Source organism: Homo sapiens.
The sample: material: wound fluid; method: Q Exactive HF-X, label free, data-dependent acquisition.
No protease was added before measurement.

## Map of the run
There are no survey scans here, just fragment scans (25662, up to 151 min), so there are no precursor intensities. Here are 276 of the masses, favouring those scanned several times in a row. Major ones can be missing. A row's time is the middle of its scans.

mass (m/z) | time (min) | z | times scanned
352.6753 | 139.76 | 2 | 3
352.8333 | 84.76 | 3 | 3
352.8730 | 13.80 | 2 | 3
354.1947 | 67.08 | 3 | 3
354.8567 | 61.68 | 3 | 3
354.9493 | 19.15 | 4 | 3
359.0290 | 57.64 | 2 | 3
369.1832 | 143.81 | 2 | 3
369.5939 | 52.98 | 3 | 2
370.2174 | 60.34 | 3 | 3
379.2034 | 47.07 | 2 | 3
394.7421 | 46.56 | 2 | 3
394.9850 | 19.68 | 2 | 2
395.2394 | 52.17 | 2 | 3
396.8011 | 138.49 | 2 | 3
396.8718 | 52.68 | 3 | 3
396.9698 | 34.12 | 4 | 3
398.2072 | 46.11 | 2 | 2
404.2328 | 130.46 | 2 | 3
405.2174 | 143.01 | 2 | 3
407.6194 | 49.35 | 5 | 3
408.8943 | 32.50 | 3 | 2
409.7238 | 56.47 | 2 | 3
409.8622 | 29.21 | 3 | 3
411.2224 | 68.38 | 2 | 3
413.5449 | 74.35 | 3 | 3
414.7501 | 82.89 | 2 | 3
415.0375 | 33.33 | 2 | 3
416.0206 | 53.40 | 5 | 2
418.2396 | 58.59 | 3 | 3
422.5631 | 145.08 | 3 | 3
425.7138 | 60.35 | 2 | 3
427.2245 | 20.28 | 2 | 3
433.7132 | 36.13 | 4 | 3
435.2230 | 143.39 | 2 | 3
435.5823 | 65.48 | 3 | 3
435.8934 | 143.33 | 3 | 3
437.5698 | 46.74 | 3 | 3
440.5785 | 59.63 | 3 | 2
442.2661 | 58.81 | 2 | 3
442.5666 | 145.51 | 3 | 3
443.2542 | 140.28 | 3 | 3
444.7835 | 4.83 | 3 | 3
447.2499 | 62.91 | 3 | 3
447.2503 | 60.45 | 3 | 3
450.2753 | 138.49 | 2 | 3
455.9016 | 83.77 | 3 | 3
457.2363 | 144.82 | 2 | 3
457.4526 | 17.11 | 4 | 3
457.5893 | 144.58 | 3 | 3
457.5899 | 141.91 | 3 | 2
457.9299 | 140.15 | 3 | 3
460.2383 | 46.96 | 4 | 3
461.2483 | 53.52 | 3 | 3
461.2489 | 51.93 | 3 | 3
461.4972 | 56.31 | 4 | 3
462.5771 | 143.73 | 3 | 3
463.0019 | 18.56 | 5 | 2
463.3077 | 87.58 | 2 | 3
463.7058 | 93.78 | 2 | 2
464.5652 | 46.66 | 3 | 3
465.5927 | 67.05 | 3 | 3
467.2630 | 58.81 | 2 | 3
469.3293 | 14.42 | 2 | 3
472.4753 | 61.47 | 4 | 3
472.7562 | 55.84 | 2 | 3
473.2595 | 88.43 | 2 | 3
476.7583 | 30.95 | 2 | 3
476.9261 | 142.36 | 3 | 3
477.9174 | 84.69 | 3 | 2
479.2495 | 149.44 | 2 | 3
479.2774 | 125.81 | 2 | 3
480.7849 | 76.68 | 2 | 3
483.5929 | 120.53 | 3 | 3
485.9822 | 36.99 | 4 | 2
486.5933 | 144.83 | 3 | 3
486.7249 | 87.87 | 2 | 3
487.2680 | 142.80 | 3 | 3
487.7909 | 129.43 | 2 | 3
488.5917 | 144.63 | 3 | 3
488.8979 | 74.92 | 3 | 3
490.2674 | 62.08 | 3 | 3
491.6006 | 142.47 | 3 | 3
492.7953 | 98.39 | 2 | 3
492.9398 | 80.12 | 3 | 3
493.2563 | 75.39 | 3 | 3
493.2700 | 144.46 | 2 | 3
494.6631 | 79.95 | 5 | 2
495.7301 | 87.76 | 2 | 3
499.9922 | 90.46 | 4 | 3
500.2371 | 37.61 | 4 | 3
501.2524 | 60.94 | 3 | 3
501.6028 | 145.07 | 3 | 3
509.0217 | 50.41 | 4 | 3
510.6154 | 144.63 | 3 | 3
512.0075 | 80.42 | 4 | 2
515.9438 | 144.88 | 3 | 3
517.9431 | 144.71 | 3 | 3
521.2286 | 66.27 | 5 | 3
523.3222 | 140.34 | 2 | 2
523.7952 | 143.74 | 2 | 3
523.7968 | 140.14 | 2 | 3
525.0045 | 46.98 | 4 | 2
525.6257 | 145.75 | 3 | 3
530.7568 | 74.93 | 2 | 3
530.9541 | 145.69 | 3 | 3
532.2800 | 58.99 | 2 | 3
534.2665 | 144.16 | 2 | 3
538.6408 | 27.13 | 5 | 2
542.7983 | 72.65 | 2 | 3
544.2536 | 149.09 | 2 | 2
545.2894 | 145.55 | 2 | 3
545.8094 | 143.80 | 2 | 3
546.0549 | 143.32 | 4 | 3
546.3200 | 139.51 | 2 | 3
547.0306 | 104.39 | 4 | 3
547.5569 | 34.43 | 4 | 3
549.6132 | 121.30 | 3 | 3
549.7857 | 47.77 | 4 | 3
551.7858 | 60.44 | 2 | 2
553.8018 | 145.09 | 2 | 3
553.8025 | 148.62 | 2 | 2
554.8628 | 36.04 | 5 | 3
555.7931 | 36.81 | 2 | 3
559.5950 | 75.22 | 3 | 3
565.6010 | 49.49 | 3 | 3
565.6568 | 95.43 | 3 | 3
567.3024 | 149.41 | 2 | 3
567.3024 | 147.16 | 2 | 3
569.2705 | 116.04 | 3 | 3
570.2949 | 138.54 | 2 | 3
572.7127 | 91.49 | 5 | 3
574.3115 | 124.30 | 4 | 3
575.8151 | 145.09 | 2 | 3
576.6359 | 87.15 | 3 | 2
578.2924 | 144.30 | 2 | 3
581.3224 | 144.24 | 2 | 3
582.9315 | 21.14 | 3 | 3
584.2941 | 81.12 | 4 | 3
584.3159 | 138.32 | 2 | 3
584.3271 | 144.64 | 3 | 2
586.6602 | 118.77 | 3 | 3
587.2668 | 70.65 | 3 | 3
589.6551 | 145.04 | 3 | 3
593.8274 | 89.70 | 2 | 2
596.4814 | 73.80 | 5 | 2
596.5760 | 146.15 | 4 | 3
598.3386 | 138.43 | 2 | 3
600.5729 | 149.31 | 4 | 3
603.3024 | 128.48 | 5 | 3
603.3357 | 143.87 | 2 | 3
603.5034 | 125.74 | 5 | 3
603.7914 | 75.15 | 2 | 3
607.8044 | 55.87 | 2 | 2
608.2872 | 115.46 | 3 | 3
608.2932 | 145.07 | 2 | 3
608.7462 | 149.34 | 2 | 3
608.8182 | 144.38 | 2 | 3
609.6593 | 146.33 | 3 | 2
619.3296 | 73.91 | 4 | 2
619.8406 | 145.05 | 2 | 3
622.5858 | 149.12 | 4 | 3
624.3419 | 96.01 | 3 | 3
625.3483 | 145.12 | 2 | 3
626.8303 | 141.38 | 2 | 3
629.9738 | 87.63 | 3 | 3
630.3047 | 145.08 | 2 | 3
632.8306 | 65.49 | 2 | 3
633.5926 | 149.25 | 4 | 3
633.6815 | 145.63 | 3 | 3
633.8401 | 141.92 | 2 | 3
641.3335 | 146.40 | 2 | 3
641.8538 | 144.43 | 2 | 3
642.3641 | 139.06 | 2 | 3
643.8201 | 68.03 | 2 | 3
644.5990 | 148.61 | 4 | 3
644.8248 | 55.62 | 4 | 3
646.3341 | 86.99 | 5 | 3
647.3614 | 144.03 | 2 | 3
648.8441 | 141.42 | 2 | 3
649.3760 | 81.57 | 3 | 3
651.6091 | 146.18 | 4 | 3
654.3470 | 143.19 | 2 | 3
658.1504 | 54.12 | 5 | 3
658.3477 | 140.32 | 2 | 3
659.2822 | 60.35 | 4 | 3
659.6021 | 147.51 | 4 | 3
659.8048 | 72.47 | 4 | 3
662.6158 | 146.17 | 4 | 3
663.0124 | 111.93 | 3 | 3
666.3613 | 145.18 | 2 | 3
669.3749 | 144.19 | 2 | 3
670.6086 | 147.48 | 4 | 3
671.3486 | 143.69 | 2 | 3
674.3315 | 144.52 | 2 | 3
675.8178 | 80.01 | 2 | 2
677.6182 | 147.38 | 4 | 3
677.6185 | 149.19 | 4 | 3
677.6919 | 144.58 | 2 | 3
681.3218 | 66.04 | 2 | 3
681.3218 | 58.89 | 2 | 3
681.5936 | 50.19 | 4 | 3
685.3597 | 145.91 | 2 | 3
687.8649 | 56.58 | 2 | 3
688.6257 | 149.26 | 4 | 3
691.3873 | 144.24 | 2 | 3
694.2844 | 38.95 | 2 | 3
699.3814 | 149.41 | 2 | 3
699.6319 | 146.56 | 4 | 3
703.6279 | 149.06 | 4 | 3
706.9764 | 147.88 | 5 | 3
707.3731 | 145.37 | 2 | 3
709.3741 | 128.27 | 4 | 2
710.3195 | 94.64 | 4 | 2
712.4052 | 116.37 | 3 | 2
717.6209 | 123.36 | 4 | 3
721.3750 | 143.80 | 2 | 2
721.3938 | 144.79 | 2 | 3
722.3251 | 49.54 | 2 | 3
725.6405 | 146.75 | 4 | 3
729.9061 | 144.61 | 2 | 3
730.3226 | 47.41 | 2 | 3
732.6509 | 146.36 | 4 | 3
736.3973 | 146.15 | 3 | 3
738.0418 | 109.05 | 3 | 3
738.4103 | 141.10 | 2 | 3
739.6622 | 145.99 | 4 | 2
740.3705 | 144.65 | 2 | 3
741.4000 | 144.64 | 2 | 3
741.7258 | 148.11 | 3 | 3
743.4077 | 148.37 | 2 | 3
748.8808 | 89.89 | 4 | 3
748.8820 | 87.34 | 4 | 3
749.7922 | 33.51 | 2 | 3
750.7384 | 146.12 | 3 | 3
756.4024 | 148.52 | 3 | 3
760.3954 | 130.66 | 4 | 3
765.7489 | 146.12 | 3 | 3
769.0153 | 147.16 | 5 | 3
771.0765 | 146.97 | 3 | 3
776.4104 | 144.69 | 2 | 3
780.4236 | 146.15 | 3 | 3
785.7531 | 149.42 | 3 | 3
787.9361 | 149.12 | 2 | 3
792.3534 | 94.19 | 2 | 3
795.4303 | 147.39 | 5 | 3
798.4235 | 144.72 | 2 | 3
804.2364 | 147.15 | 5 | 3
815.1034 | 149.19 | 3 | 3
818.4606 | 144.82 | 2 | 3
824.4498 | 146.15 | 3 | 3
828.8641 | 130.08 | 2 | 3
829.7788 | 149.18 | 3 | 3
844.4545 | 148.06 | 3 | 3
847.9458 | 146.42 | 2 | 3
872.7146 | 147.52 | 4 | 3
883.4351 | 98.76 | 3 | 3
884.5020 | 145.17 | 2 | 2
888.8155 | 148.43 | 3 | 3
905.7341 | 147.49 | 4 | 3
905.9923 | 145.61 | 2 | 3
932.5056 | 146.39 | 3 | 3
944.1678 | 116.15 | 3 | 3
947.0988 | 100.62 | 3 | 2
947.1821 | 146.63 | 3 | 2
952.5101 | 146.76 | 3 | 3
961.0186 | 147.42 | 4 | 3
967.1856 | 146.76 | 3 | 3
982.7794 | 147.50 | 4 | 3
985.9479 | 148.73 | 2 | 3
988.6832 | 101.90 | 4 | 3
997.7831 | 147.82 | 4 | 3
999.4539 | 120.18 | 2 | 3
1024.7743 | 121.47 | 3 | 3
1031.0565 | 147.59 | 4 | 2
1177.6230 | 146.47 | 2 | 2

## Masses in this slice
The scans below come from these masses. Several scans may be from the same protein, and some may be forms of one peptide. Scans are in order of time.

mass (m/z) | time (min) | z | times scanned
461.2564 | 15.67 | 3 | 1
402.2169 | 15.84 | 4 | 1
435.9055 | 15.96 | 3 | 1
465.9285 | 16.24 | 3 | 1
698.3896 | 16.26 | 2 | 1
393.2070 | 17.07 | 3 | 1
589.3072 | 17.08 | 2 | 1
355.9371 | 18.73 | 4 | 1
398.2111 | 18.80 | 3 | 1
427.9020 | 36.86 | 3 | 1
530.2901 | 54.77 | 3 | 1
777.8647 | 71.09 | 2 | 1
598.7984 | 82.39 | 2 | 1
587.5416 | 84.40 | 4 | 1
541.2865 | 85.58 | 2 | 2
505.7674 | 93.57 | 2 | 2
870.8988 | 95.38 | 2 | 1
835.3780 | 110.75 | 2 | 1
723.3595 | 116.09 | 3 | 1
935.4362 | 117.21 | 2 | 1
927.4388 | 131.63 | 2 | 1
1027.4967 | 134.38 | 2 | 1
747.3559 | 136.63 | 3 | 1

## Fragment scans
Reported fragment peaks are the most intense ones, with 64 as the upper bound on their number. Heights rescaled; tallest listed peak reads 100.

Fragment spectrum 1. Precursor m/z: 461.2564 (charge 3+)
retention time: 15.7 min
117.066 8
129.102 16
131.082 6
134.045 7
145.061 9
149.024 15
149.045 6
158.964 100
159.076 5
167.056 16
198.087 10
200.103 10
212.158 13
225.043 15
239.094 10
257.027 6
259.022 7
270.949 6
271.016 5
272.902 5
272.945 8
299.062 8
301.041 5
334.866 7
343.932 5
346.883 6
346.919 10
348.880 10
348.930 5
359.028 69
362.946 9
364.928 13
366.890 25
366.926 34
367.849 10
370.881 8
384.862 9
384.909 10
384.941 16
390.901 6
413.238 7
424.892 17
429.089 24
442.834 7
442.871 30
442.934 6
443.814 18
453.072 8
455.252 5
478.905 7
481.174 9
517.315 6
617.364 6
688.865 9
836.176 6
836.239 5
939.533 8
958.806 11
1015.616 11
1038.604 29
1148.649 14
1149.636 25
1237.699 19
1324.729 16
Proposed sequence: GSAQVKGHGKKVAD (prob. 90%)
Fragment ions:
  117.066 a2
  134.045 y1
  145.061 b2
  198.087 b3-H2O
  413.238 y12³⁺
  455.252 precursor-H2O³⁺
  617.364 y6
  939.533 y9
  1038.604 y10
  1148.649 y11-H2O
  1149.636 y11-NH3
  1237.699 y12
  1324.729 y13

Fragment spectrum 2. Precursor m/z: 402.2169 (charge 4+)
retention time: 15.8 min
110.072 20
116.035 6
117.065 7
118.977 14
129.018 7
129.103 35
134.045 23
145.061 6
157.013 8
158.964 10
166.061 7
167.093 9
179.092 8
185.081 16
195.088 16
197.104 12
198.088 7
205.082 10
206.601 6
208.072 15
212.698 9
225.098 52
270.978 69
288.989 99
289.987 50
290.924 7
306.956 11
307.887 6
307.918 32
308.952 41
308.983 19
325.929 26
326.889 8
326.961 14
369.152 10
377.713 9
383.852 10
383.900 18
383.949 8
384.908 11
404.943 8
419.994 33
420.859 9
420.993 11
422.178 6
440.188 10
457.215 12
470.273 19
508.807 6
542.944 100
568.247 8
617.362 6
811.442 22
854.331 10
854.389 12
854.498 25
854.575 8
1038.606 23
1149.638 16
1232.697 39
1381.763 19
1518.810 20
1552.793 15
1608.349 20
Relative to scan 1, the neutral mass is about 224.09 Da heavier. The peaks in common include scan 1's y1, y6 and y10. Shifted by that mass: scan 1's b2 to 369.152 (b4 here).
Proposed sequence: SHGSAQVKGHGKKVAD (prob. 99%)
Fragment ions:
  110.072 imm. H
  116.035 y1-H2O
  134.045 y1
  185.081 b4²⁺
  197.104 a2
  205.082 y2
  225.098 b2
  369.152 b4
  377.713 y7²⁺
  422.178 b5-H2O
  440.188 b5
  470.273 y9²⁺
  568.247 b6
  617.362 y6
  811.442 y8
  1038.606 y10
  1149.638 y11-NH3
  1381.763 y14
  1518.810 y15

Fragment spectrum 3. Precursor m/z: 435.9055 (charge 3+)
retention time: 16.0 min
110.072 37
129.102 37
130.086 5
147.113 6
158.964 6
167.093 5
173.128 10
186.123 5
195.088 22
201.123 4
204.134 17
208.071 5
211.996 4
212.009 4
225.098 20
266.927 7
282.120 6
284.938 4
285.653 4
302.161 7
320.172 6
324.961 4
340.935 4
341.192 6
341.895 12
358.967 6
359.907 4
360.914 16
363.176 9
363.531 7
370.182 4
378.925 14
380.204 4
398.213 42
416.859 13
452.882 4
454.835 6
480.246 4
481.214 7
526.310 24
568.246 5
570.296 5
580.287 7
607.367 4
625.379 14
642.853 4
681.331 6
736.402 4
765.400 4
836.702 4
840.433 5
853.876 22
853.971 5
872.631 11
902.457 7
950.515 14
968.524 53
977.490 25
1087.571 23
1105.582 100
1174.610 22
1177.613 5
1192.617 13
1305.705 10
Proposed sequence: LSHGSAQVKGHGK (prob. 99%)
Fragment ions:
  110.072 imm. H
  129.102 y1-H2O
  130.086 y1-NH3
  147.113 y1
  167.093 internal HG-CO
  173.128 a2
  186.123 y2-H2O
  195.088 internal HG
  201.123 b2
  204.134 y2
  225.098 internal SH
  282.120 internal SHG
  320.172 b3-H2O
  341.192 y3
  380.204 y4-H2O
  398.213 y4
  526.310 y5
  625.379 y6
  681.331 b7
  736.402 y7-NH3
  950.515 y10-H2O
  968.524 y10
  1087.571 y11-H2O
  1105.582 y11
  1174.610 y12-H2O
  1192.617 y12
  1305.705 precursor

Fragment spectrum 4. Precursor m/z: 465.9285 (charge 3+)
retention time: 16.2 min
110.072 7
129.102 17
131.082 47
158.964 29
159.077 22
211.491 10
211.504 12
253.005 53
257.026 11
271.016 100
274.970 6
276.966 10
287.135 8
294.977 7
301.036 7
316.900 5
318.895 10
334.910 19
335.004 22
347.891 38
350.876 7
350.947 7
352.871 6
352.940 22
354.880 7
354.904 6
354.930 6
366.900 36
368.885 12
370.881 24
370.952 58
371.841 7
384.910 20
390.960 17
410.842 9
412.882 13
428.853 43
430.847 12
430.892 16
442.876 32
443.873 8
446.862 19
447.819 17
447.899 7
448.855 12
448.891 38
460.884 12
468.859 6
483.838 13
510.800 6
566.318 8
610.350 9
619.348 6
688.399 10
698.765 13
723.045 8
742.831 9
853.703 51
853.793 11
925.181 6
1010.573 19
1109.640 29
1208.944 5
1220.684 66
Proposed sequence: SAQVKGHGKKVADA (prob. 90%)
Fragment ions:
  110.072 imm. H
  131.082 a2
  159.077 b2
  287.135 b3
  610.350 y12-H2O²⁺
  619.348 y12²⁺
  688.399 y7
  1010.573 y10
  1109.640 y11
  1220.684 y12-NH3

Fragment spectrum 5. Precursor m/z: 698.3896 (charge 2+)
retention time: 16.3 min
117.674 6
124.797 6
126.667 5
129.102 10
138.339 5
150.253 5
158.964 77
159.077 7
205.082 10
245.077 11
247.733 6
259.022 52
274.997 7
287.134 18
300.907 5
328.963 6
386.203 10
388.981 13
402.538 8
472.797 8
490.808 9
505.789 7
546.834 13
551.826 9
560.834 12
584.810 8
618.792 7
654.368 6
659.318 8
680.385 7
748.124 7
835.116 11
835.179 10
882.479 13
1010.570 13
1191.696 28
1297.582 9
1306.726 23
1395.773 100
The same neutral mass as scan 4, in a different charge state and at about the same time. Recurring here: scan 4's b2, b3 and y10.
Proposed sequence: SAQVKGHGKKVADA (prob. 99%)
Fragment ions:
  159.077 b2
  205.082 y2
  287.134 b3
  386.203 b4
  505.789 y10²⁺
  551.826 b11-H2O²⁺
  560.834 b11²⁺
  882.479 y9
  1010.570 y10
  1191.696 b12
  1306.726 b13
  1395.773 precursor

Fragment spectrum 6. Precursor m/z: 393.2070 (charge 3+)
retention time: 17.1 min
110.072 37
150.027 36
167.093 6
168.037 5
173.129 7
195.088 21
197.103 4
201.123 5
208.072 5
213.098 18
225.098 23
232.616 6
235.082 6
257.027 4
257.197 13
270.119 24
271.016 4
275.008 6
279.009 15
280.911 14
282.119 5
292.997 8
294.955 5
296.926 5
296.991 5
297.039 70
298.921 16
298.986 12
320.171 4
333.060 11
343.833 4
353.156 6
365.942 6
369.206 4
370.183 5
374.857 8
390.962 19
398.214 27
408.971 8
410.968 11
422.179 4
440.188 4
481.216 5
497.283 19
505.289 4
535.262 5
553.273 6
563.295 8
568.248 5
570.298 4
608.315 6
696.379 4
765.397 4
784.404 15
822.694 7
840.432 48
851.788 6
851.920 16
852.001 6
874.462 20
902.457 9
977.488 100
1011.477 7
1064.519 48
Against scan 3, this peptide measures about 128.10 Da lighter. Shared peaks include that scan's b2. Moved by the same mass: scan 3's y3 to 213.098 (y2 here), y4 to 270.119 (y3 here), y5 to 398.214 (y4 here), y6 to 497.283 (y5 here), y10 to 840.432 (y9 here).
Proposed sequence: LSHGSAQVKGHG (prob. 99%)
Fragment ions:
  110.072 imm. H
  173.129 a2
  195.088 y2-H2O
  197.103 internal SH-CO
  201.123 b2
  213.098 y2
  225.098 internal SH
  232.616 b5-H2O²⁺
  270.119 y3
  282.119 internal SHG
  320.171 b3-H2O
  353.156 internal HGSA
  398.214 y4
  497.283 y5
  535.262 b6-H2O
  553.273 b6
  608.315 y6-NH3
  696.379 y7
  765.397 y8-H2O
  840.432 y9
  977.488 y10
  1064.519 y11

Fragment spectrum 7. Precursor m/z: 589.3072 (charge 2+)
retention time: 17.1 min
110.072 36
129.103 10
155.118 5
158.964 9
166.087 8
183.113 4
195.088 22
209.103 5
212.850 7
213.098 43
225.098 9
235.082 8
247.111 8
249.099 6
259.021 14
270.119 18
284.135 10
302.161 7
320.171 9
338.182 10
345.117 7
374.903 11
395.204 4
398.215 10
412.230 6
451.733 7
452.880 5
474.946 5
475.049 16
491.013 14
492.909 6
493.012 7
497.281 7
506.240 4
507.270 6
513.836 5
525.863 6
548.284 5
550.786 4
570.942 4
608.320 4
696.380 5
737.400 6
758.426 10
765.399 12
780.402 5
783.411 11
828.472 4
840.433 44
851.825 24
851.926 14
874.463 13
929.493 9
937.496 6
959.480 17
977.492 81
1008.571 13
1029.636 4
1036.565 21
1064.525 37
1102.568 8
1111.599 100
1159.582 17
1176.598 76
The same neutral mass as scan 6, in a different charge state and at about the same time. Shared peaks include that scan's y2, y3, y4, y5, y7, y9, y10 and y11.
Proposed sequence: LSHGSAQVKGHG (prob. 99%)
Fragment ions:
  110.072 imm. H
  183.113 b2-H2O
  195.088 y2-H2O
  213.098 y2
  270.119 y3
  320.171 b3-H2O
  338.182 b3
  395.204 b4
  398.215 y4
  497.281 y5
  608.320 y6-NH3
  696.380 y7
  765.399 y8-H2O
  780.402 b8
  783.411 y8
  840.433 y9
  959.480 y10-H2O
  977.492 y10
  1064.525 y11
  1102.568 b11

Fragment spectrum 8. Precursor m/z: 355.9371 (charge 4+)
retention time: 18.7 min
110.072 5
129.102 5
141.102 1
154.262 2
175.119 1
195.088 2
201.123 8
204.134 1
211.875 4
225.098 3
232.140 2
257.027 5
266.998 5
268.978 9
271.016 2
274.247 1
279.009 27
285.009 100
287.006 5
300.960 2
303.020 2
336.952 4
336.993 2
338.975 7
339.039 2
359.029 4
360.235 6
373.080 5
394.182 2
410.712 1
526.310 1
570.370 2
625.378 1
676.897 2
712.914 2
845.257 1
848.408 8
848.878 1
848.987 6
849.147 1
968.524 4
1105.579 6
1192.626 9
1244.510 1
Against scan 3, the neutral mass is about 115.02 Da heavier. Recurring here: scan 3's y2, y5, y6, y10, y11 and y12.
Proposed sequence: DLSHGSAQVKGHGK (prob. 90%)
Fragment ions:
  110.072 imm. H
  129.102 y1-H2O
  201.123 a2
  204.134 y2
  526.310 y5
  625.378 y6
  968.524 y10
  1105.579 y11
  1192.626 y12

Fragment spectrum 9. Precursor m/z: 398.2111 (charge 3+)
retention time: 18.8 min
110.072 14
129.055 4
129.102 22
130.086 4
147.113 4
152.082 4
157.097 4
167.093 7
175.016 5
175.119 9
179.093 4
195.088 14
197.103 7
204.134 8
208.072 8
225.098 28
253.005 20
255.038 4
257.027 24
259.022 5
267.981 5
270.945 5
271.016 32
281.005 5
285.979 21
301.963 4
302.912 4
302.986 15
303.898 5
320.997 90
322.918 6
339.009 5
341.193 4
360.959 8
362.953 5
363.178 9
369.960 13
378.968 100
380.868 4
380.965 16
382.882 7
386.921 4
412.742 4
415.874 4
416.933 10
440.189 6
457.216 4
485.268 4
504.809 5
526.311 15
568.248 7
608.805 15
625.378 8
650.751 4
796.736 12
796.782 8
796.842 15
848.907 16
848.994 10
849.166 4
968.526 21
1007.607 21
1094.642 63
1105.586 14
Against scan 3, the neutral mass is about 113.08 Da lighter. The peaks in common include that scan's y1, y2, y3, y5, y6, y10 and y11. Moved by the same mass: that scan's b7 to 568.248 (b6 here).
Proposed sequence: SHGSAQVKGHGK (prob. 99%)
Fragment ions:
  110.072 imm. H
  129.102 y1-H2O
  130.086 y1-NH3
  147.113 y1
  197.103 a2
  204.134 y2
  225.098 b2
  341.193 y3
  412.742 y8²⁺
  440.189 b5
  526.311 y5
  568.248 b6
  625.378 y6
  968.526 y10
  1105.586 y11

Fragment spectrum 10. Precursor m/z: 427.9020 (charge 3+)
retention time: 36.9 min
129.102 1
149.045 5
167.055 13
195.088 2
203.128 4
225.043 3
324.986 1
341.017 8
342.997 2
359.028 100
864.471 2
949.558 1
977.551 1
Proposed sequence: GHGKKVADALTNA (prob. 90%)
Fragment ions:
  195.088 b2
  864.471 b9
  949.558 a10
  977.551 b10

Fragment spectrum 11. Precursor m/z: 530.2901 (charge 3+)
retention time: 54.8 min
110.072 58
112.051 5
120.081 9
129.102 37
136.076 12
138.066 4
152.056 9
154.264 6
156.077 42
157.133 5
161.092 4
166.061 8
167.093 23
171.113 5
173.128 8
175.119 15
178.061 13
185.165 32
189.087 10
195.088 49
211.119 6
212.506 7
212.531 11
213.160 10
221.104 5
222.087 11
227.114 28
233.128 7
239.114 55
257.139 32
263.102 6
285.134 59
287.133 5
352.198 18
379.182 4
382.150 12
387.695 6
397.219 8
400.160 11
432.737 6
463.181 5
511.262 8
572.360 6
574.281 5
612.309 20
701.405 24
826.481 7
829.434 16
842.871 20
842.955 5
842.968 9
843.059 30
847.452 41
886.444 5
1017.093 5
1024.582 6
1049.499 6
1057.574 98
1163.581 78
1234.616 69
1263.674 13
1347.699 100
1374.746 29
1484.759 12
Proposed sequence: GHGKKVADALTNAVAH (prob. 99%)
Fragment ions:
  110.072 imm. H
  138.066 y1-H2O
  156.077 y1
  167.093 a2
  195.088 b2
  227.114 y2
  287.133 internal TNA
  397.219 y4
  432.737 b9²⁺
  511.262 y5
  612.309 y6
  1263.674 b13

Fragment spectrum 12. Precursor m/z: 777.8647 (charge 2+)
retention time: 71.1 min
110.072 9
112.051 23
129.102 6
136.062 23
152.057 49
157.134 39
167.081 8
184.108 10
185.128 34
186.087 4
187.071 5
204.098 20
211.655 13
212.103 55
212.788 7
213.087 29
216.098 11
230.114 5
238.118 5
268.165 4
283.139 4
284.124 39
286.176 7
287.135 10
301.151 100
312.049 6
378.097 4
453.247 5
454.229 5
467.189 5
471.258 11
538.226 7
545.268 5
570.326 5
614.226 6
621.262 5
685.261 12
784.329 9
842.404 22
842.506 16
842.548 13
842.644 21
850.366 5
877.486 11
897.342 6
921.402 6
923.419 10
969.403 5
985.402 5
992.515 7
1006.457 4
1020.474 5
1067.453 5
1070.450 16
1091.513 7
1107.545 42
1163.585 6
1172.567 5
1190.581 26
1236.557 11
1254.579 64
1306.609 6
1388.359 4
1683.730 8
Proposed sequence: ALTNAVAHVDDM[+15.9949]PNA (prob. 99%)
Fragment ions:
  110.072 imm. H
  157.134 a2
  184.108 internal PN-CO
  185.128 b2
  186.087 y2-H2O
  187.071 y2-NH3
  204.098 y2
  212.103 internal PN
  216.098 internal TN
  268.165 b3-H2O
  283.139 y3-H2O
  284.124 y3-NH3
  286.176 b3
  287.135 internal TNA
  301.151 y3
  378.097 internal DDM[+15.9949]
  453.247 b5-H2O
  454.229 b5-NH3
  467.189 internal HVDD
  471.258 b5
  545.268 b11-H2O²⁺
  570.326 b6
  850.366 y8-CH4SO
  877.486 b9
  897.342 y8-NH3
  921.402 y9-CH4SO
  985.402 y9
  992.515 b10
  1020.474 y10-CH4SO
  1067.453 y10-NH3
  1091.513 y11-CH4SO
  1107.545 b11
  1190.581 b12-CH4SO
  1236.557 b12-H2O
  1254.579 b12
  1306.609 y13-CH4SO

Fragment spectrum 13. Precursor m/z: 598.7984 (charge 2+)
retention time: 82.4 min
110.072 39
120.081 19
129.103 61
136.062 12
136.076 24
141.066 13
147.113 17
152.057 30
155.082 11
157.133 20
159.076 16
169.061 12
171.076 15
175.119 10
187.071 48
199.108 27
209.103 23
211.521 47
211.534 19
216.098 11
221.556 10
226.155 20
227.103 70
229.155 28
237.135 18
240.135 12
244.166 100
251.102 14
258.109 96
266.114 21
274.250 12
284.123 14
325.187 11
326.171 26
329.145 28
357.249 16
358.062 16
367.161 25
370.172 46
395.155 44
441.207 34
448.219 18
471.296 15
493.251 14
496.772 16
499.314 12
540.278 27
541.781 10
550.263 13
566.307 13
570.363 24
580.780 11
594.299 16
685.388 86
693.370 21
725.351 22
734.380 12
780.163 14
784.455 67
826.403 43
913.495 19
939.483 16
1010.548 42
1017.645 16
Proposed sequence: ADALTNAVAHVD (prob. 99%)
Fragment ions:
  110.072 imm. H
  159.076 a2
  169.061 b2-H2O
  187.071 b2
  258.109 b3
  370.172 y3
  441.207 y4
  540.278 y5
  725.351 y7
  826.403 y8
  939.483 y9

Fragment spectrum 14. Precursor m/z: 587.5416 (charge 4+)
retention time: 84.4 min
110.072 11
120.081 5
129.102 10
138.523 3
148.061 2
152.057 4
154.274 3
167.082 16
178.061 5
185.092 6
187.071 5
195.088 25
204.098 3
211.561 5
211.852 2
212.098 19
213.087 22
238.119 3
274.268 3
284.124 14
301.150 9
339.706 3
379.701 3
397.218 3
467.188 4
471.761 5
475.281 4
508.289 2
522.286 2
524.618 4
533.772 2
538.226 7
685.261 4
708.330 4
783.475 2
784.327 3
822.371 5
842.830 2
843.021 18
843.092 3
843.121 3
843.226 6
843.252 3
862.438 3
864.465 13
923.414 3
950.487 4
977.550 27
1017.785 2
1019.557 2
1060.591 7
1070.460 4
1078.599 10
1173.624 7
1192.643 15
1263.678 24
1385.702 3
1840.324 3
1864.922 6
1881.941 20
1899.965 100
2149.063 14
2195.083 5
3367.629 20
Against scan 12, this peptide measures about 792.42 Da heavier. The peaks in common include that scan's y2 and y3. Shifted by that mass: scan 12's b2 to 977.550 (b10 here), b3 to 1078.599 (b11 here), b5 to 1263.678 (b13 here), b11 to 1899.965 (b19 here).
Proposed sequence: GHGKKVADALTNAVAHVDDM[+15.9949]PNA (prob. 99%)
Fragment ions:
  110.072 imm. H
  187.071 y2-NH3
  195.088 b2
  204.098 y2
  284.124 y3-NH3
  301.150 y3
  339.706 b7²⁺
  397.218 b8²⁺
  467.188 internal HVDD
  864.465 b9
  950.487 b19²⁺
  977.550 b10
  1060.591 b11-H2O
  1078.599 b11
  1192.643 b12
  1263.678 b13
  1881.941 b19-H2O
  1899.965 b19

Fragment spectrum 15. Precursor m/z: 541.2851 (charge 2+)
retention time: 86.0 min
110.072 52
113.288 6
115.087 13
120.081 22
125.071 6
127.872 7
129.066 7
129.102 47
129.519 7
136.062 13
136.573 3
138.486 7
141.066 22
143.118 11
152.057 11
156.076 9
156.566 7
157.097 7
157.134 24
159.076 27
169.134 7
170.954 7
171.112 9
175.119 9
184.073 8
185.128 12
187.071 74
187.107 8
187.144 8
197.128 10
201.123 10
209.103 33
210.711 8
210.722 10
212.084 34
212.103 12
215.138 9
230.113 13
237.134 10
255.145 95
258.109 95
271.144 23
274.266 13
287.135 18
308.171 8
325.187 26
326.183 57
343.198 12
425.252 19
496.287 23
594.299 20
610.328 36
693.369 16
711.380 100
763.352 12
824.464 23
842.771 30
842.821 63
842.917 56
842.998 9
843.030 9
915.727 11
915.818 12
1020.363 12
Relative to scan 13, the neutral mass is about 115.03 Da lighter. Recurring here: that scan's b2 and b3. Shifted by that mass: that scan's y3 to 255.145 (y2 here), y4 to 326.183 (y3 here), y5 to 425.252 (y4 here), y7 to 610.328 (y6 here), y8 to 711.380 (y7 here).
Proposed sequence: ADALTNAVAHV (prob. 99%)
Fragment ions:
  110.072 imm. H
  143.118 internal AV-CO
  157.134 internal AL-CO
  159.076 a2
  171.112 internal AV
  185.128 internal AL
  187.071 b2
  187.144 internal LT-CO
  197.128 internal LT-H2O
  209.103 internal AH
  215.138 internal LT
  230.113 a3
  237.134 y2-H2O
  255.145 y2
  258.109 b3
  287.135 internal TNA
  308.171 y3-H2O
  326.183 y3
  425.252 y4
  496.287 y5
  610.328 y6
  693.369 y7-H2O
  711.380 y7
  824.464 y8

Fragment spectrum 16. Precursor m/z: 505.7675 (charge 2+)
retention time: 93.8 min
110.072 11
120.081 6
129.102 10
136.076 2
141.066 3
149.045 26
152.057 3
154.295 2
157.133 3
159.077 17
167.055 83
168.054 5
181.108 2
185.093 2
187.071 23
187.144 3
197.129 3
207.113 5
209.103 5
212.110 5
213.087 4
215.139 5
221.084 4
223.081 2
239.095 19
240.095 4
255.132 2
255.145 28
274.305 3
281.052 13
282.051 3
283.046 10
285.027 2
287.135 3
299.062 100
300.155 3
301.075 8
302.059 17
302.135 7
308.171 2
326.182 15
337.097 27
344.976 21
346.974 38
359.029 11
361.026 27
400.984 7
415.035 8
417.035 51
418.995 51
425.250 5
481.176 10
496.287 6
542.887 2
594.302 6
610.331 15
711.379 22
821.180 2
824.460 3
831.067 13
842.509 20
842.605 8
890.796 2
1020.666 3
Compared with scan 15, the neutral mass is about 71.04 Da lighter. Shared peaks include scan 15's y2, y3, y4, y5, y6, y7 and y8. Moved by the same mass: that scan's b3 to 187.071 (b2 here).
Proposed sequence: DALTNAVAHV (prob. 99%)
Fragment ions:
  110.072 imm. H
  159.077 a2
  187.071 b2
  255.145 y2
  300.155 b3
  308.171 y3-H2O
  326.182 y3
  425.250 y4
  496.287 y5
  610.331 y6
  711.379 y7
  824.460 y8

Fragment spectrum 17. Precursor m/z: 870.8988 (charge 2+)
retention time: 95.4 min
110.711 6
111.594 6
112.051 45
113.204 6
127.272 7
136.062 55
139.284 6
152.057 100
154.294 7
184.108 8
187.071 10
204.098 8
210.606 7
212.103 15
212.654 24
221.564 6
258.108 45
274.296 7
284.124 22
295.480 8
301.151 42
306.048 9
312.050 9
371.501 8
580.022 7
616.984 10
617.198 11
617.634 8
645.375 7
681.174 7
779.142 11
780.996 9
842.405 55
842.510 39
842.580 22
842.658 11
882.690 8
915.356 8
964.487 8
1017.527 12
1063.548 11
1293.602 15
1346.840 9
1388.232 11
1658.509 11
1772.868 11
Relative to scan 12, this peptide measures about 186.07 Da heavier. Shared peaks include scan 12's y2 and y3. Moved by the same mass: scan 12's b9 to 1063.548 (b11 here), b11 to 1293.602 (b13 here).
Proposed sequence: ADALTNAVAHVDDM[+15.9949]PNA (prob. 90%)
Fragment ions:
  187.071 b2
  204.098 y2
  258.108 b3
  284.124 y3-NH3
  301.151 y3
  964.487 b10
  1063.548 b11
  1293.602 b13

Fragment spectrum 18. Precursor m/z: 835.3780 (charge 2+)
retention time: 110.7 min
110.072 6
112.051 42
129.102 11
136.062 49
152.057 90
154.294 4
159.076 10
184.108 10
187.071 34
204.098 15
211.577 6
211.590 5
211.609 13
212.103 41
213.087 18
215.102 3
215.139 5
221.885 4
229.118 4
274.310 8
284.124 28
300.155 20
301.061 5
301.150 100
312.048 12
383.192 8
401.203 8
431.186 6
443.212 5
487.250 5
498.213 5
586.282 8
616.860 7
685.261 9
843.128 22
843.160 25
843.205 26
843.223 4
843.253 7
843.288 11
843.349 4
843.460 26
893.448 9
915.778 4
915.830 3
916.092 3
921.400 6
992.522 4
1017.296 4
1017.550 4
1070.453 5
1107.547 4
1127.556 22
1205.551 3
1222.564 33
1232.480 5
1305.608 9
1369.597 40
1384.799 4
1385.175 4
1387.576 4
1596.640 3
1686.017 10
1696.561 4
Against scan 17, the neutral mass is about 71.04 Da lighter. The peaks in common include scan 17's y2 and y3. Shifted by that mass: scan 17's b3 to 187.071 (b2 here), b10 to 893.448 (b9 here), b11 to 992.522 (b10 here), b13 to 1222.564 (b12 here).
Proposed sequence: DALTNAVAHVDDM[+15.9949]PNA (prob. 99%)
Fragment ions:
  110.072 imm. H
  159.076 a2
  187.071 b2
  204.098 y2
  284.124 y3-NH3
  300.155 b3
  301.150 y3
  383.192 b4-H2O
  401.203 b4
  586.282 b6
  893.448 b9
  921.400 y9-CH4SO
  992.522 b10
  1107.547 b11
  1205.551 b12-NH3
  1222.564 b12
  1305.608 b13-CH4SO
  1369.597 b13

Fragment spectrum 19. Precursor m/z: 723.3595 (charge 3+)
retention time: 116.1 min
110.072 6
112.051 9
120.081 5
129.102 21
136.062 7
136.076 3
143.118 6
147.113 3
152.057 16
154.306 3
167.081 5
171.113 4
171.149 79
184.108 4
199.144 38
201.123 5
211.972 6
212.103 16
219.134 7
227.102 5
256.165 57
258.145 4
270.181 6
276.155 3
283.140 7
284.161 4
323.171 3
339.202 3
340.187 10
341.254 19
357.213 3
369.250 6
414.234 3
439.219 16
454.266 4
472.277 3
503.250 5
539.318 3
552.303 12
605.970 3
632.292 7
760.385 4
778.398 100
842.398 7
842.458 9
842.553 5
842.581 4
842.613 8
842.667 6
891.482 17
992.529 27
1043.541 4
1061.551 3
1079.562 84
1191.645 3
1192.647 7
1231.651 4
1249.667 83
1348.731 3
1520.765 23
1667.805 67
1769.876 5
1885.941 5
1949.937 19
Proposed sequence: KVADALTNAVAHVDDM[+15.9949]PNALS (prob. 90%)
Fragment ions:
  110.072 imm. H
  201.123 y2-H2O
  219.134 y2
  414.234 b4
  842.398 y16²⁺
  1191.645 b12
  1520.765 b15
  1667.805 b16
  1885.941 b19-CH4SO
  1949.937 b19

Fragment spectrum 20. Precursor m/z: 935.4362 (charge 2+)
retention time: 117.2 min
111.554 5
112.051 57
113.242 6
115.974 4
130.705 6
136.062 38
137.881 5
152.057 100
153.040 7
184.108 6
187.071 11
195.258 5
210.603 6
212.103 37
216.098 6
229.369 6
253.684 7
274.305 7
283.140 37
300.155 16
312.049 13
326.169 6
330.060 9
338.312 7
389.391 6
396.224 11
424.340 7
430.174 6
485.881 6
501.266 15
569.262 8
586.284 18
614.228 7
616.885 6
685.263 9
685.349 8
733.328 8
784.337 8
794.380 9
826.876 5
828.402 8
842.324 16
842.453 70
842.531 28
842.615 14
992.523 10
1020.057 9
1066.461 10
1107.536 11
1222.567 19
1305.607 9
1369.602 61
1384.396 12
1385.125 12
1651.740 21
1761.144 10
Against scan 18, this peptide measures about 200.12 Da heavier. The peaks in common include that scan's b2, b3, b6, b10, b11, b12 and b13. Shifted by that mass: that scan's y3 to 501.266 (y5 here).
Proposed sequence: DALTNAVAHVDDM[+15.9949]PNALS (prob. 99%)
Fragment ions:
  187.071 b2
  283.140 internal PNA
  300.155 b3
  396.224 internal PNAL
  430.174 internal M[+15.9949]PNA
  501.266 y5
  569.262 b6-NH3
  586.284 b6
  685.349 b7
  992.523 b10
  1107.536 b11
  1222.567 b12
  1305.607 b13-CH4SO
  1369.602 b13
  1651.740 b16

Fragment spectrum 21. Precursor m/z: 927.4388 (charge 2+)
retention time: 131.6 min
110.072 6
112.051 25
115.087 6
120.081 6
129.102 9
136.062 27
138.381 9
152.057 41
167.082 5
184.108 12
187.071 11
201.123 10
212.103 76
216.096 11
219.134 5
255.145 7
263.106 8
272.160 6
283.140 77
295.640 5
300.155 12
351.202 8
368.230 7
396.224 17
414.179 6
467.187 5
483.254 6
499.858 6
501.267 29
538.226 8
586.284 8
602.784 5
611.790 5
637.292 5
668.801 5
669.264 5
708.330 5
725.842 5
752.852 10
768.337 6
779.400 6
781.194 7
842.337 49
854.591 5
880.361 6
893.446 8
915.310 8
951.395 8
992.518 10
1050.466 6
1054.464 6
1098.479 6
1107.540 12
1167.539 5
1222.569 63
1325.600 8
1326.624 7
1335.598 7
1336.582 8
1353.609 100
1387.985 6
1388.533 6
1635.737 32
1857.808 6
Relative to scan 20, the neutral mass is about 15.99 Da lighter. Shared peaks include scan 20's b2, b3, b6, b10, b11, b12 and y5. Shifted by that mass: scan 20's b13 to 1353.609, b16 to 1635.737.
Proposed sequence: DALTNAVAHVDDMPNALS (prob. 99%)
Fragment ions:
  110.072 imm. H
  187.071 b2
  201.123 y2-H2O
  219.134 y2
  272.160 a3
  283.140 internal PNA
  300.155 b3
  396.224 internal PNAL
  414.179 internal MPNA
  467.187 internal HVDD
  483.254 y5-H2O
  501.267 y5
  586.284 b6
  602.784 b12-H2O²⁺
  611.790 b12²⁺
  668.801 b13-NH3²⁺
  725.842 b14²⁺
  893.446 b9
  992.518 b10
  1098.479 y10
  1107.540 b11
  1222.569 b12
  1335.598 b13-H2O
  1336.582 b13-NH3
  1353.609 b13
  1635.737 b16

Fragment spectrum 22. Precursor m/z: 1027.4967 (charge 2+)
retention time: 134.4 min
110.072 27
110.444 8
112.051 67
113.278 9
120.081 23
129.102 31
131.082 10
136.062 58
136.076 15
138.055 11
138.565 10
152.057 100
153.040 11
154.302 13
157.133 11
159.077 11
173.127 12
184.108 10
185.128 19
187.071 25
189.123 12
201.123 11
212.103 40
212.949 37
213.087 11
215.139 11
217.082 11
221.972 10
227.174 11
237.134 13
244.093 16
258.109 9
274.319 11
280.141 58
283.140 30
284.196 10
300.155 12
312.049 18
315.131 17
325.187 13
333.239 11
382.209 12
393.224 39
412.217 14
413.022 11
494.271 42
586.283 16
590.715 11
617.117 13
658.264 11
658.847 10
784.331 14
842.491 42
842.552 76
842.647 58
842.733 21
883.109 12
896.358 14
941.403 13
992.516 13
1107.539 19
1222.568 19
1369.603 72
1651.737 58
Compared with scan 20, this peptide measures about 184.12 Da heavier. Shared peaks include that scan's b2, b3, b6, b10, b11, b12, b13 and b16.
Proposed sequence: DALTNAVAHVDDM[+15.9949]PNALSAL (prob. 90%)
Fragment ions:
  110.072 imm. H
  159.077 a2
  185.128 y2-H2O
  187.071 b2
  300.155 b3
  586.283 b6
  992.516 b10
  1107.539 b11
  1222.568 b12
  1369.603 b13
  1651.737 b16

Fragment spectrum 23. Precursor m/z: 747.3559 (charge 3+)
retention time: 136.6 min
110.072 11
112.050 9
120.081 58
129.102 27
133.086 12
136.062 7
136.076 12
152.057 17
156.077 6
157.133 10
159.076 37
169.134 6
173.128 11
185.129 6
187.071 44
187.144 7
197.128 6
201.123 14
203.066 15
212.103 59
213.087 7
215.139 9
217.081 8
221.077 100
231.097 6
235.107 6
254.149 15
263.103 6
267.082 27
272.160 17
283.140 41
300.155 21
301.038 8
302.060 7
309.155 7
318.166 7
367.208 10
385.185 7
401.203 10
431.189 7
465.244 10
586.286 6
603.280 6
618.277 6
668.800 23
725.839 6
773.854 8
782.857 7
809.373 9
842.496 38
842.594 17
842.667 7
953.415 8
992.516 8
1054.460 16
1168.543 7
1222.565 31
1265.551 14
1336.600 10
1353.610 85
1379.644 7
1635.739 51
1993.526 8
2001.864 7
Against scan 21, this peptide measures about 386.18 Da heavier. The peaks in common include that scan's b2, b3, b6, b10, b12, b13, b14²⁺ and b16.
Proposed sequence: DALTNAVAHVDDMPNALSALSD (prob. 99%)
Fragment ions:
  110.072 imm. H
  157.133 internal AL-CO
  159.076 a2
  173.128 internal LS-CO
  185.129 internal AL
  187.071 b2
  187.144 internal LT-CO
  197.128 internal LT-H2O
  201.123 internal LS
  203.066 y2-H2O
  212.103 internal PN
  215.139 internal LT
  221.077 y2
  272.160 a3
  283.140 internal PNA
  300.155 b3
  401.203 b4
  586.286 b6
  603.280 b12-NH3²⁺
  668.800 b13-NH3²⁺
  725.839 b14²⁺
  773.854 b15-H2O²⁺
  782.857 b15²⁺
  809.373 b16-H2O²⁺
  992.516 b10
  1222.565 b12
  1353.610 b13
  1635.739 b16

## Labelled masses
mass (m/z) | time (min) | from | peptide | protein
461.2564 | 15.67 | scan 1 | GSAQVKGHGKKVAD | HBA1 (or a close relative)
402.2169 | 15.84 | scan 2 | SHGSAQVKGHGKKVAD | HBA1 (or a close relative)
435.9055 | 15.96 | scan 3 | LSHGSAQVKGHGK | HBA1 (or a close relative)
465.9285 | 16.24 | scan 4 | SAQVKGHGKKVADA | HBA1 (or a close relative)
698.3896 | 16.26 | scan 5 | SAQVKGHGKKVADA | HBA1 (or a close relative)
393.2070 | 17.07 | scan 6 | LSHGSAQVKGHG | HBA1 (or a close relative)
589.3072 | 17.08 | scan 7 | LSHGSAQVKGHG | HBA1 (or a close relative)
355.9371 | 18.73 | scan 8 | DLSHGSAQVKGHGK | HBA1 (or a close relative)
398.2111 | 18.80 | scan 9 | SHGSAQVKGHGK | HBA1 (or a close relative)
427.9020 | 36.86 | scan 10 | GHGKKVADALTNA | HBA1 (or a close relative)
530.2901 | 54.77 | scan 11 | GHGKKVADALTNAVAH | HBA1 (or a close relative)
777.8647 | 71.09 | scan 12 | ALTNAVAHVDDM[+15.9949]PNA | HBA1 (or a close relative)
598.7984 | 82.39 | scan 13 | ADALTNAVAHVD | HBA1 (or a close relative)
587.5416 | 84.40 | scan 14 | GHGKKVADALTNAVAHVDDM[+15.9949]PNA | HBA1 (or a close relative)
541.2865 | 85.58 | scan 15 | ADALTNAVAHV | HBA1 (or a close relative)
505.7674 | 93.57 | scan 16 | DALTNAVAHV | HBA1 (or a close relative)
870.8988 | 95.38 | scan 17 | ADALTNAVAHVDDM[+15.9949]PNA | HBA1 (or a close relative)
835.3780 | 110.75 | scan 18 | DALTNAVAHVDDM[+15.9949]PNA | HBA1 (or a close relative)
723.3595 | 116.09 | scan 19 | KVADALTNAVAHVDDM[+15.9949]PNALS | HBA1 (or a close relative)
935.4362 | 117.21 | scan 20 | DALTNAVAHVDDM[+15.9949]PNALS | HBA1 (or a close relative)
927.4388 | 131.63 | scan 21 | DALTNAVAHVDDMPNALS | HBA1 (or a close relative)
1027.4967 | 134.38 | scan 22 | DALTNAVAHVDDM[+15.9949]PNALSAL | HBA1 (or a close relative)
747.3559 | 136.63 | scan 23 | DALTNAVAHVDDMPNALSALSD | HBA1 (or a close relative)

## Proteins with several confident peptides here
- Scans 1, 2, 3, 4, 5, 6, 7, 8, 9, 10, 11, 12, 13, 14, 15, 16, 17, 18, 19, 20, 21, 22 and 23: 20 peptides of Hemoglobin subunit alpha (HBA1, P69905). These scans cover residues 48-86 of its 142 residues.